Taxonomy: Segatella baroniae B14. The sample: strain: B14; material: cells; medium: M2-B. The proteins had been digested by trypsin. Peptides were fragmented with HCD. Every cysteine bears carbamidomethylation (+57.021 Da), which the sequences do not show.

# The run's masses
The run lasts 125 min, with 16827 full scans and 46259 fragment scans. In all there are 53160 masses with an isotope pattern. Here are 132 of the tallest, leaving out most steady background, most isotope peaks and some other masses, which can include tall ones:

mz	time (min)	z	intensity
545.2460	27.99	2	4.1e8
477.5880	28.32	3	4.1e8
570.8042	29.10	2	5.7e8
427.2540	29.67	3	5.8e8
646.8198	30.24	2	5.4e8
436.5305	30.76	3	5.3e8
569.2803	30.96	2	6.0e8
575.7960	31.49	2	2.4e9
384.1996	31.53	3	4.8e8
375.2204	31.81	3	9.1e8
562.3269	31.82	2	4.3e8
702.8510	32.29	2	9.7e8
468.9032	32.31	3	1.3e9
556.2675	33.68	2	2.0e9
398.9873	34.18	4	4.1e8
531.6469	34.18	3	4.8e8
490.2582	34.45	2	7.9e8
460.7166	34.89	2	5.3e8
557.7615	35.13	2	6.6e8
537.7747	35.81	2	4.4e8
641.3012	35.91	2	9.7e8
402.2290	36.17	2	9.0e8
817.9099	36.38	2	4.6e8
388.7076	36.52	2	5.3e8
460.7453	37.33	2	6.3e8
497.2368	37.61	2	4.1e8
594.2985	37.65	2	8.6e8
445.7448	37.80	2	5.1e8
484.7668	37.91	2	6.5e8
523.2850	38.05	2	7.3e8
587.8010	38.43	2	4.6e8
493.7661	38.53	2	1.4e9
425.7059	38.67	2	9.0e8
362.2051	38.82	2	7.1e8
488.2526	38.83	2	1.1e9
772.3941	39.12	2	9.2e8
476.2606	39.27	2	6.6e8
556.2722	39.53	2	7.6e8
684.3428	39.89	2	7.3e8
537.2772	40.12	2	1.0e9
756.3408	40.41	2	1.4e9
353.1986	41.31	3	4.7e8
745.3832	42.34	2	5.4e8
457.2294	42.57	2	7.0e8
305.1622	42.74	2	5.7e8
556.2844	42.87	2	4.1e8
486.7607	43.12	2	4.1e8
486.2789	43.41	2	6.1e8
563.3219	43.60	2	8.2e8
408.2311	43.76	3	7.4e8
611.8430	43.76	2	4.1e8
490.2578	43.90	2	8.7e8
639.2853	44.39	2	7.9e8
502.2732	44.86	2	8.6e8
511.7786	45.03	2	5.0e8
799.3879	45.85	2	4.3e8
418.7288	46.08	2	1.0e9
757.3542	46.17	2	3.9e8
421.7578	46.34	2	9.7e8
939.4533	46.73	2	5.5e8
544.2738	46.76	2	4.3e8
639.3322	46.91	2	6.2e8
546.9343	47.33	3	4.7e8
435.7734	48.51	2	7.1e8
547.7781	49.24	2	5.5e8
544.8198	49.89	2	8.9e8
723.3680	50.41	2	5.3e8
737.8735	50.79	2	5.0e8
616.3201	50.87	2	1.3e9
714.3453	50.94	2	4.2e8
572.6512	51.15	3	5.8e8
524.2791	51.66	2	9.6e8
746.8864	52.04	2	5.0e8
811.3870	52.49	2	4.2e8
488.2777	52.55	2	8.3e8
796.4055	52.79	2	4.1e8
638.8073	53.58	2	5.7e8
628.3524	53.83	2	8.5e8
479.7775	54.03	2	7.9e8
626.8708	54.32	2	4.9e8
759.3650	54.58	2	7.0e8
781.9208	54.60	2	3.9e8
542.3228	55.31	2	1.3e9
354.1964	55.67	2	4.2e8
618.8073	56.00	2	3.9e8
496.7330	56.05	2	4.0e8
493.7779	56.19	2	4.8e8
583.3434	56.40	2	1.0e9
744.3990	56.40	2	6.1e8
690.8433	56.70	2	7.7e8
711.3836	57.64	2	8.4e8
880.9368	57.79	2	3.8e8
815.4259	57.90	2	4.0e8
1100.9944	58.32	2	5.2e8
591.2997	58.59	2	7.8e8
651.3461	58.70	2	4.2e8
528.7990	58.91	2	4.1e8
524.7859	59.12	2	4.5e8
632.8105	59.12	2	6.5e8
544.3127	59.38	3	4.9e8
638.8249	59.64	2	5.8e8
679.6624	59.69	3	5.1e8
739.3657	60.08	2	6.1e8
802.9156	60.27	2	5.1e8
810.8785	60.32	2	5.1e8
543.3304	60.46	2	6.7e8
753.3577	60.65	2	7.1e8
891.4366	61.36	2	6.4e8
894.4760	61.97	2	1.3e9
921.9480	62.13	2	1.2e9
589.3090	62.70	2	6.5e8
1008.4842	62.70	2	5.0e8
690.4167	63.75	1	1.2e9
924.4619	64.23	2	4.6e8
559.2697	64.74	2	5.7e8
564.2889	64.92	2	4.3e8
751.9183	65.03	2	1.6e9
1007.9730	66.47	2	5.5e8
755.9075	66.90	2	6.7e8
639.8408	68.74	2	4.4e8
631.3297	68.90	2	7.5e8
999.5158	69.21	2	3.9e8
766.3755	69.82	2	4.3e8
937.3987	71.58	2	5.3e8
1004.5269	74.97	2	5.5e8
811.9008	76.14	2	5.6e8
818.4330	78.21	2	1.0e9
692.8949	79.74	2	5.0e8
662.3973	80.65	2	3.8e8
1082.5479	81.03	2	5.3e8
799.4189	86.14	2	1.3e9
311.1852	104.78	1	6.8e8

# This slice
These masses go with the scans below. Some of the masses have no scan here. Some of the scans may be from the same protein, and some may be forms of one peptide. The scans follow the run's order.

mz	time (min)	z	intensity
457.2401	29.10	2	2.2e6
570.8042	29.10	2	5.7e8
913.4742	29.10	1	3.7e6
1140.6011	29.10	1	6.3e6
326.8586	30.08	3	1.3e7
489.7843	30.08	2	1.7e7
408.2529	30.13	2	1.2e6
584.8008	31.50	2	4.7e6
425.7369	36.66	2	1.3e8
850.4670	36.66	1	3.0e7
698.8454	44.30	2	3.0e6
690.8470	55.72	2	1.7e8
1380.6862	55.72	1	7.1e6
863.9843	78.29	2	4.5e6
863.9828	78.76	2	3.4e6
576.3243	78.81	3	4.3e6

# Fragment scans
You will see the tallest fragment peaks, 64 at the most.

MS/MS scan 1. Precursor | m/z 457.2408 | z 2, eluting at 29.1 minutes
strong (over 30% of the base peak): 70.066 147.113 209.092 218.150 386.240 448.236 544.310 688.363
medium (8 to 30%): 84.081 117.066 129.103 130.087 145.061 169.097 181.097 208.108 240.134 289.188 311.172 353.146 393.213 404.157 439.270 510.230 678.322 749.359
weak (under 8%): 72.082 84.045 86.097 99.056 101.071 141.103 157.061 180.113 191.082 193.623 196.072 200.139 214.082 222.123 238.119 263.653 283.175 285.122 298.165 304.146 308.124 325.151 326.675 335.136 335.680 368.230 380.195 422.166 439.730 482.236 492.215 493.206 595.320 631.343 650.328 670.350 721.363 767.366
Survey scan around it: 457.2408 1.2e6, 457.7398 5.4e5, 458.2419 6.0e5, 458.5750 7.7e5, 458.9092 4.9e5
Peptide call: QPGSSAPAAK [0.99]
From: Phosphoenolpyruvate carboxykinase (ATP) (pckA, D8DZS4, Segatella baroniae)
Peak labels:
70.066 → imm. P
84.045 → imm. Q-NH3
84.081 → imm. K-NH3
101.071 → a1
117.066 → GS-CO internal
129.103 → y1-H2O
130.087 → y1-NH3
141.103 → AP-CO internal
145.061 → GS internal
147.113 → y1
169.097 → AP internal
200.139 → y2-H2O
208.108 → b2-H2O
209.092 → b2-NH3
218.150 → y2
240.134 → APA internal
263.653 → y6-H2O(2+)
289.188 → y3
311.172 → APAA internal
335.680 → y8-H2O(2+)
353.146 → b4-NH3
368.230 → y4-H2O
386.240 → y4
393.213 → y9(2+)
448.236 → prec-H2O(2+)
510.230 → b6-H2O
544.310 → y6
631.343 → y7
670.350 → y8-H2O
678.322 → b8-H2O
688.363 → y8
749.359 → b9-H2O
767.366 → b9

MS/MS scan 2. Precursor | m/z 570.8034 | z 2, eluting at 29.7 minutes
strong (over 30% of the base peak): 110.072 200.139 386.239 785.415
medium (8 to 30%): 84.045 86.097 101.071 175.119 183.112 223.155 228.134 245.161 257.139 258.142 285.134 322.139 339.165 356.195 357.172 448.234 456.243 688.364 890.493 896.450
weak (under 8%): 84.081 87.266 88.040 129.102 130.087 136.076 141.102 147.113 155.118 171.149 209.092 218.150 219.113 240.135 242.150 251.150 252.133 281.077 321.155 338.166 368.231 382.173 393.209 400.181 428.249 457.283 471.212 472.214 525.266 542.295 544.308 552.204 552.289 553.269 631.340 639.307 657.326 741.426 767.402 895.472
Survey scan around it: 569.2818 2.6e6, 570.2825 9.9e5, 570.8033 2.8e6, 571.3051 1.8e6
Relative to scan 1, the neutral mass is about 227.13 Da heavier. The two peak together, so the shorter may have broken off the longer in the ion source. Recurring here: that scan's y1, y2, y4, y6, y7, y8 and y9(2+).
Peptide call: NIQPGSSAPAAK [0.99]
From: Phosphoenolpyruvate carboxykinase (ATP) (pckA, D8DZS4, Segatella baroniae)
Peak labels:
84.045 → imm. Q-NH3
84.081 → imm. K-NH3
86.097 → imm. L/I
101.071 → imm. Q
129.102 → y1-H2O
130.087 → y1-NH3
147.113 → y1
200.139 → a2
218.150 → y2
228.134 → b2
240.135 → APA internal
242.150 → IQ internal
339.165 → b3-NH3
356.195 → b3
368.231 → y4-H2O
386.239 → y4
393.209 → y9(2+)
400.181 → PGSSA internal
448.234 → y10-H2O(2+)
544.308 → y6
631.340 → y7
688.364 → y8
767.402 → y9-H2O
785.415 → y9
896.450 → y10-NH3

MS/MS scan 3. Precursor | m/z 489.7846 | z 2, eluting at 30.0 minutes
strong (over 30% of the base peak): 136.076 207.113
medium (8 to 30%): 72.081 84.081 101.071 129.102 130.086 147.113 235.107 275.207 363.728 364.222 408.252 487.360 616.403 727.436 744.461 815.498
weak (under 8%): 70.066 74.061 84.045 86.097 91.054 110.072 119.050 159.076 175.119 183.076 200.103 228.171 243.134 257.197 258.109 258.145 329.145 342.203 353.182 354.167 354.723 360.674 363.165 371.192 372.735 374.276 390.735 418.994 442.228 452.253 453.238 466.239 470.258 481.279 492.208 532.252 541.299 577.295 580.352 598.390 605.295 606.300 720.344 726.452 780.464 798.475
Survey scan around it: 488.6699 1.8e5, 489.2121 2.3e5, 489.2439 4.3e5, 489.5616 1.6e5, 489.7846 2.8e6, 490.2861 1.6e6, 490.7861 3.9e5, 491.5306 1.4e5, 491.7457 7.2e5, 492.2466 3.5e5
Peptide call: YAQELVKK [0.99]
From: Phosphoenolpyruvate carboxykinase (ATP) (pckA, D8DZS4, Segatella baroniae)
Peak labels:
72.081 → imm. V
84.045 → imm. E-H2O
84.081 → imm. K-NH3
86.097 → imm. L/I
101.071 → imm. Q
129.102 → y1-H2O
130.086 → y1-NH3
136.076 → imm. Y
147.113 → y1
200.103 → AQ internal
207.113 → a2
228.171 → VK internal
235.107 → b2
243.134 → EL internal
257.197 → y2-H2O
258.109 → QE internal
275.207 → y2
329.145 → AQE internal
342.203 → ELV internal
353.182 → QEL-H2O internal
363.165 → b3
363.728 → y6-H2O(2+)
364.222 → y6-NH3(2+)
371.192 → QEL internal
372.735 → y6(2+)
374.276 → y3
408.252 → y7(2+)
442.228 → AQEL internal
470.258 → QELV internal
487.360 → y4
492.208 → b4
577.295 → a5
598.390 → y5-H2O
605.295 → b5
616.403 → y5
726.452 → y6-H2O
727.436 → y6-NH3
744.461 → y6
798.475 → y7-NH3
815.498 → y7

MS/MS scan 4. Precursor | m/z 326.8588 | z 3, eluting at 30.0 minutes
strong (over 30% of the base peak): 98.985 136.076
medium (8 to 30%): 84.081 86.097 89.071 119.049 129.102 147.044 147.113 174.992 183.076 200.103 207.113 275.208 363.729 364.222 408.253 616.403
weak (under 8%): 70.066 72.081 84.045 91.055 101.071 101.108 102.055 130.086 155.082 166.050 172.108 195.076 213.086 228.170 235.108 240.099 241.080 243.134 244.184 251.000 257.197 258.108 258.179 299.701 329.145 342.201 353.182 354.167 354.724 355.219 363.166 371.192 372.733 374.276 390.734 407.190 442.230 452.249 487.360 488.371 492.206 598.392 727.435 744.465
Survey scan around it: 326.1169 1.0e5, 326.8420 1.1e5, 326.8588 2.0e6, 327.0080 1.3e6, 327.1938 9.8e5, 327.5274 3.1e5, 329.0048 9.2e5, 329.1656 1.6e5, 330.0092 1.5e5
Same neutral mass as scan 3, at another charge and at about the same time. Shared peaks include that scan's y1, y2, y3, y4, y5, y6, y6(2+) and y7(2+).
Peptide call: YAQELVKK [0.99]
From: Phosphoenolpyruvate carboxykinase (ATP) (pckA, D8DZS4, Segatella baroniae)
Peak labels:
72.081 → imm. V
84.045 → imm. E-H2O
84.081 → imm. K-NH3
86.097 → imm. L/I
101.071 → imm. Q
101.108 → imm. K
102.055 → imm. E
129.102 → y1-H2O
130.086 → y1-NH3
136.076 → imm. Y
147.113 → y1
172.108 → AQ-CO internal
200.103 → AQ internal
207.113 → a2
228.170 → VK internal
235.108 → b2
240.099 → QE-H2O internal
243.134 → EL internal
244.184 → y4(2+)
257.197 → y2-H2O
258.108 → QE internal
258.179 → y2-NH3
275.208 → y2
299.701 → y5-H2O(2+)
329.145 → AQE internal
342.201 → ELV internal
353.182 → QEL-H2O internal
363.166 → b3
363.729 → y6-H2O(2+)
364.222 → y6-NH3(2+)
371.192 → QEL internal
372.733 → y6(2+)
374.276 → y3
408.253 → y7(2+)
442.230 → AQEL internal
487.360 → y4
492.206 → b4
598.392 → y5-H2O
616.403 → y5
727.435 → y6-NH3
744.465 → y6

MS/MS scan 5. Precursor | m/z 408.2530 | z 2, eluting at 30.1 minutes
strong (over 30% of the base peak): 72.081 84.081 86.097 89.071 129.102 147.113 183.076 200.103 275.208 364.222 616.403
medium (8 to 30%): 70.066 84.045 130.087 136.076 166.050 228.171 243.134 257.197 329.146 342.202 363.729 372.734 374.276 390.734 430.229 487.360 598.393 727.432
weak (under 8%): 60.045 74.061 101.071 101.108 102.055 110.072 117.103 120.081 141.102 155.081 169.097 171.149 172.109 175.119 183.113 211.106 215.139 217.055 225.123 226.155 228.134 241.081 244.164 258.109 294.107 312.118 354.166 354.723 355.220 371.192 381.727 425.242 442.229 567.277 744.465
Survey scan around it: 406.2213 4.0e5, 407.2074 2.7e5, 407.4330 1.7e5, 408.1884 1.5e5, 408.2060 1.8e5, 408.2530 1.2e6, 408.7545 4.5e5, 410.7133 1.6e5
Against scan 4, the neutral mass is about 163.06 Da lighter. Recurring here: that scan's y1, y2, y3, y4, y5, y6 and y6(2+). Shifted by that mass: that scan's b3 to 200.103 (b2 here), b4 to 329.146 (b3 here).
Peptide call: AQELVKK [0.99]
From: Phosphoenolpyruvate carboxykinase (ATP) (pckA, D8DZS4, Segatella baroniae)
Peak labels:
72.081 → imm. V
84.045 → imm. E-H2O
84.081 → imm. K-NH3
86.097 → imm. L/I
101.071 → imm. Q
101.108 → imm. K
102.055 → imm. E
129.102 → y1-H2O
130.087 → y1-NH3
147.113 → y1
172.109 → a2
183.076 → b2-NH3
200.103 → b2
215.139 → EL-CO internal
225.123 → EL-H2O internal
228.171 → VK internal
243.134 → EL internal
257.197 → y2-H2O
258.109 → QE internal
275.208 → y2
312.118 → b3-NH3
329.146 → b3
342.202 → ELV internal
363.729 → y6-H2O(2+)
364.222 → y6-NH3(2+)
371.192 → QEL internal
372.734 → y6(2+)
374.276 → y3
442.229 → b4
487.360 → y4
598.393 → y5-H2O
616.403 → y5
727.432 → y6-NH3
744.465 → y6

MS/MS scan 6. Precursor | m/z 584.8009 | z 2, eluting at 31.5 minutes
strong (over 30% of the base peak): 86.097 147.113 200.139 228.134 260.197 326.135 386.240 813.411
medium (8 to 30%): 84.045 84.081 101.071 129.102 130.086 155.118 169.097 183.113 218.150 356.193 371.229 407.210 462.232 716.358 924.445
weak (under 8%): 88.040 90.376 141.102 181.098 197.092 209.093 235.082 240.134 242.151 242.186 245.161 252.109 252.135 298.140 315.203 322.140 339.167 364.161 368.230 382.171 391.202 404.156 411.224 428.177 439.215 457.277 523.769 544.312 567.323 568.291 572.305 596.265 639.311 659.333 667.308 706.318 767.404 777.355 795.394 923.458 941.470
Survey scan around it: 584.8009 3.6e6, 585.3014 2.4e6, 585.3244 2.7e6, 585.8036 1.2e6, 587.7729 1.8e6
Against scan 2, the neutral mass is about 27.99 Da heavier. Shared peaks include scan 2's b2, b3, y1, y2 and y4. Shifted by that mass, divided by the ion's charge: that scan's y6 to 572.305, y7 to 659.333, y8 to 716.358, y9 to 813.411, y9(2+) to 407.210.
Peptide call: NIQPGSS[Formyl]APAAK [0.55] / NIQPGS[Formyl]SAPAAK [0.35]
From: Phosphoenolpyruvate carboxykinase (ATP) (pckA, D8DZS4, Segatella baroniae)
Peak labels, taking the likeliest candidate:
84.045 → imm. Q-NH3
84.081 → imm. K-NH3
86.097 → imm. L/I
101.071 → imm. Q
129.102 → y1-H2O
130.086 → y1-NH3
141.102 → AP-CO internal
147.113 → y1
169.097 → AP internal
200.139 → a2
218.150 → y2
228.134 → b2
240.134 → APA internal
242.151 → IQ internal
339.167 → b3-NH3
356.193 → b3
368.230 → y4-H2O
386.240 → y4
407.210 → y9(2+)
428.177 → PGSS[Formyl]A internal
457.277 → y5
462.232 → y10-H2O(2+)
572.305 → y6
659.333 → y7
716.358 → y8
795.394 → y9-H2O
813.411 → y9
923.458 → y10-H2O
924.445 → y10-NH3
941.470 → y10

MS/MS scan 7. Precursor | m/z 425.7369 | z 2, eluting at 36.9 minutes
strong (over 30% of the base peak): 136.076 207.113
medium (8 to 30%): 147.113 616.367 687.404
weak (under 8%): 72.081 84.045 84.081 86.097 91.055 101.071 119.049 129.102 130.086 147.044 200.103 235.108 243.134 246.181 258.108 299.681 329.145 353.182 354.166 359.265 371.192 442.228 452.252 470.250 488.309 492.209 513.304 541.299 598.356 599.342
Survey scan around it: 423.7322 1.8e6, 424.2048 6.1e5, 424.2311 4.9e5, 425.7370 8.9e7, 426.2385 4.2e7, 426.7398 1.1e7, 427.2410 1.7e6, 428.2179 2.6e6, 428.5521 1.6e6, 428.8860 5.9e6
Compared with scan 4, this peptide measures about 128.10 Da lighter. Recurring here: that scan's b2, b4 and y1. Shifted by that mass: scan 4's y3 to 246.181 (y2 here), y4 to 359.265 (y3 here), y5 to 488.309 (y4 here), y6 to 616.367 (y5 here).
Peptide call: YAQELVK [0.99]
From: Phosphoenolpyruvate carboxykinase (ATP) (pckA, D8DZS4, Segatella baroniae)
Peak labels:
72.081 → imm. V
84.045 → imm. E-H2O
84.081 → imm. K-NH3
86.097 → imm. L/I
101.071 → imm. Q
129.102 → y1-H2O
130.086 → y1-NH3
136.076 → imm. Y
147.113 → y1
200.103 → AQ internal
207.113 → a2
235.108 → b2
243.134 → EL internal
246.181 → y2
258.108 → QE internal
299.681 → y5-H2O(2+)
329.145 → AQE internal
353.182 → QEL-H2O internal
359.265 → y3
371.192 → QEL internal
442.228 → AQEL internal
488.309 → y4
492.209 → b4
598.356 → y5-H2O
599.342 → y5-NH3
616.367 → y5
687.404 → y6

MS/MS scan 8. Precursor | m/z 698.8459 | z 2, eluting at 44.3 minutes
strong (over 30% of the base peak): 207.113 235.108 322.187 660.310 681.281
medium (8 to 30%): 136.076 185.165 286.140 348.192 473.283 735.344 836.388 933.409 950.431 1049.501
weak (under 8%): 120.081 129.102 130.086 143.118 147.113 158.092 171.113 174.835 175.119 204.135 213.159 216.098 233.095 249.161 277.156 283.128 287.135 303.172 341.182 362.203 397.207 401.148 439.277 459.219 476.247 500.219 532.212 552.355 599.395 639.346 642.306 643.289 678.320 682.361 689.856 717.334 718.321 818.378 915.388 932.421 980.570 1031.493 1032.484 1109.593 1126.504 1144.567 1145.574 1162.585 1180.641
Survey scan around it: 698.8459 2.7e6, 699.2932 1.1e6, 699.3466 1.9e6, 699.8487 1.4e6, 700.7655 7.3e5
Peptide call: AYLVNTGW[Oxidation]NGTGK [0.90]
From: Phosphoenolpyruvate carboxykinase (ATP) (pckA, D8DZS4, Segatella baroniae)
Peak labels:
129.102 → y1-H2O
130.086 → y1-NH3
136.076 → imm. Y
147.113 → y1
185.165 → LV-CO internal
204.135 → y2
207.113 → a2
213.159 → LV internal
216.098 → NT internal
235.108 → b2
249.161 → YL-CO internal
277.156 → YL internal
348.192 → b3
362.203 → y4
459.219 → y5-NH3
476.247 → y5
660.310 → y6-H2O
678.320 → y6
717.334 → y7-H2O
718.321 → y7-NH3
735.344 → y7
818.378 → y8-H2O
836.388 → y8
932.421 → y9-H2O
933.409 → y9-NH3
950.431 → y9
1031.493 → y10-H2O
1032.484 → y10-NH3
1049.501 → y10
1144.567 → y11-H2O
1145.574 → y11-H2O isotope
1162.585 → y11

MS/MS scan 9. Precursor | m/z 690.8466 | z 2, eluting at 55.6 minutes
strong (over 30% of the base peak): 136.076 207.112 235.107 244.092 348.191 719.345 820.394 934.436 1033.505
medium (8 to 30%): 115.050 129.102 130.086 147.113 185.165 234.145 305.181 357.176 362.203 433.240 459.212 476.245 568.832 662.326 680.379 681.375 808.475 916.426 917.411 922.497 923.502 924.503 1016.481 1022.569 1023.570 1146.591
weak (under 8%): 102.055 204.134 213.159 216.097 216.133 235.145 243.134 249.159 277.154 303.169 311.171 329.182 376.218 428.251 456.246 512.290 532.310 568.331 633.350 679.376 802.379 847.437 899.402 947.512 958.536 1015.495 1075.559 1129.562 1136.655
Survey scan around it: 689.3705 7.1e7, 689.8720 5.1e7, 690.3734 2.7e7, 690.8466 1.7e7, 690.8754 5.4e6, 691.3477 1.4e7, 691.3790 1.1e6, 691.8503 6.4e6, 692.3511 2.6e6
Against scan 8, this peptide measures about 16.00 Da lighter. Recurring here: scan 8's b2, b3, y1, y2, y4 and y5. Shifted by that mass: that scan's y6 to 662.326, y7 to 719.345, y8 to 820.394, y9 to 934.436, y10 to 1033.505.
Peptide call: AYLVNTGWNGTGK [0.99]
From: Phosphoenolpyruvate carboxykinase (ATP) (pckA, D8DZS4, Segatella baroniae)
Peak labels:
129.102 → y1-H2O
130.086 → y1-NH3
136.076 → imm. Y
147.113 → y1
185.165 → LV-CO internal
204.134 → y2
207.112 → a2
213.159 → LV internal
216.097 → NT internal
235.107 → b2
249.159 → YL-CO internal
277.154 → YL internal
305.181 → y3
348.191 → b3
362.203 → y4
428.251 → LVNT internal
476.245 → y5
662.326 → y6
719.345 → y7
802.379 → y8-H2O
820.394 → y8
916.426 → y9-H2O
917.411 → y9-NH3
934.436 → y9
1015.495 → y10-H2O
1016.481 → y10-NH3
1033.505 → y10
1129.562 → y11-NH3
1146.591 → y11
Probably co-isolated: GGELVDKFVGAASK (2+), giving b2 115.050, y2 234.145, b3 244.092, b4 357.176, y4 376.218, y5 433.240, b5 456.246, y6 532.310, y7 679.376, y9 922.497

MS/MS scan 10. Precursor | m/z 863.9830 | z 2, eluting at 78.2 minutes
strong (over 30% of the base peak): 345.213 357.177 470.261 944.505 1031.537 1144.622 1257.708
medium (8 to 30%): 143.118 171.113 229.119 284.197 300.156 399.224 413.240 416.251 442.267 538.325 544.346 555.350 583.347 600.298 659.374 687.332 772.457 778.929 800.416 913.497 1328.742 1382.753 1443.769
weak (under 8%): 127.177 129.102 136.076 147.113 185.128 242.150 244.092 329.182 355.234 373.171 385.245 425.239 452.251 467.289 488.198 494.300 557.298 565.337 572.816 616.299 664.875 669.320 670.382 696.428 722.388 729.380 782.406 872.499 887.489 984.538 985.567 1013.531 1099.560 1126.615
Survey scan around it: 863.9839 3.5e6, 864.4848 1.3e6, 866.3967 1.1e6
Peptide call: GIIDAILSGDIDKAPTK [0.99]
From: Phosphoenolpyruvate carboxykinase (ATP) (pckA, D8DZS4, Segatella baroniae)
Peak labels:
129.102 → y1-H2O
143.118 → a2
147.113 → y1
171.113 → b2
185.128 → AI internal
229.119 → ID internal
284.197 → b3
300.156 → IDA internal
345.213 → y3
373.171 → LSGD internal
385.245 → AILS internal
399.224 → b4
413.240 → IIDA internal
416.251 → y4
442.267 → a5
452.251 → b5-H2O
470.261 → b5
544.346 → y5
555.350 → a6
565.337 → b6-H2O
572.816 → y11(2+)
583.347 → b6
659.374 → y6
664.875 → y13(2+)
696.428 → b7
722.388 → y14(2+)
772.457 → y7
778.929 → y15(2+)
887.489 → y8
944.505 → y9
1013.531 → y10-H2O
1031.537 → y10
1126.615 → y11-H2O
1144.622 → y11
1257.708 → y12
1328.742 → y13
1382.753 → b14
1443.769 → y14

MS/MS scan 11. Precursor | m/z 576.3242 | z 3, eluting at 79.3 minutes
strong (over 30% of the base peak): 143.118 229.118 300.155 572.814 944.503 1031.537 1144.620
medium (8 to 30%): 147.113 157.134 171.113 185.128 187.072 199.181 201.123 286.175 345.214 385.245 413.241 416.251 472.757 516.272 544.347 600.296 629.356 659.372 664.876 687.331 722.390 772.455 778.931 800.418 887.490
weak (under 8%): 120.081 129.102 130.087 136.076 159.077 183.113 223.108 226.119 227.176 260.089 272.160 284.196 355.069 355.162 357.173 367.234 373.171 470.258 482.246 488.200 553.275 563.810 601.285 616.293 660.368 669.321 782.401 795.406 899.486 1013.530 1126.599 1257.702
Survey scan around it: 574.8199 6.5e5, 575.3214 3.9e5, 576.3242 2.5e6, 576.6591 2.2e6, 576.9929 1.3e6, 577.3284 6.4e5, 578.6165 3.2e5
The same neutral mass as scan 10, at another charge. Recurring here: scan 10's y9, y10, y11, y11(2+), y12, y13(2+), y14(2+) and y15(2+).
Peptide call: GIIDAILSGDIDKAPTK [0.99]
From: Phosphoenolpyruvate carboxykinase (ATP) (pckA, D8DZS4, Segatella baroniae)
Peak labels:
129.102 → y1-H2O
130.087 → y1-NH3
143.118 → a2
147.113 → y1
157.134 → AI-CO internal
159.077 → DA-CO internal
171.113 → b2
183.113 → LS-H2O internal
185.128 → AI internal
187.072 → DA internal
199.181 → II-CO internal
201.123 → LS internal
227.176 → II internal
229.118 → ID internal
260.089 → SGD internal
284.196 → b3
300.155 → IDA internal
345.214 → y3
373.171 → LSGD internal
385.245 → AILS internal
413.241 → IIDA internal
416.251 → y4
470.258 → b5
472.757 → y9(2+)
516.272 → y10(2+)
544.347 → y5
563.810 → y11-H2O(2+)
572.814 → y11(2+)
629.356 → y12(2+)
659.372 → y6
664.876 → y13(2+)
722.390 → y14(2+)
772.455 → y7
778.931 → y15(2+)
887.490 → y8
944.503 → y9
1013.530 → y10-H2O
1031.537 → y10
1126.599 → y11-H2O
1144.620 → y11
1257.702 → y12

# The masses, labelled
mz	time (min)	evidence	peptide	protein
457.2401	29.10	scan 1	QPGSSAPAAK	pckA
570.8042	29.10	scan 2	NIQPGSSAPAAK	pckA
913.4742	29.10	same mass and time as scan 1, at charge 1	QPGSSAPAAK	pckA
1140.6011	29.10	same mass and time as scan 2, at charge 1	NIQPGSSAPAAK	pckA
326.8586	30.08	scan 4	YAQELVKK	pckA
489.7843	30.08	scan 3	YAQELVKK	pckA
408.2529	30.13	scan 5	AQELVKK	pckA
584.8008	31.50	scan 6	NIQPGSS[Formyl]APAAK (site uncertain)	pckA
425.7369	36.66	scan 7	YAQELVK	pckA
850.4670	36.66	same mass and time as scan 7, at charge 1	YAQELVK	pckA
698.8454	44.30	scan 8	AYLVNTGW[Oxidation]NGTGK	pckA
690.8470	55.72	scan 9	AYLVNTGWNGTGK	pckA
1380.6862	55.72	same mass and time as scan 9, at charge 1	AYLVNTGWNGTGK	pckA
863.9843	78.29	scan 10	GIIDAILSGDIDKAPTK	pckA
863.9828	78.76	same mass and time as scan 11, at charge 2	GIIDAILSGDIDKAPTK	pckA
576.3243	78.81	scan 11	GIIDAILSGDIDKAPTK	pckA

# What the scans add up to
- Scans 1, 2, 3, 4, 5, 6, 7, 8, 9, 10 and 11: 7 peptides of Phosphoenolpyruvate carboxykinase (ATP) (pckA, D8DZS4, Segatella baroniae). These scans cover residues 340-351, 417-424, 432-444 and 453-469 of its 536 residues.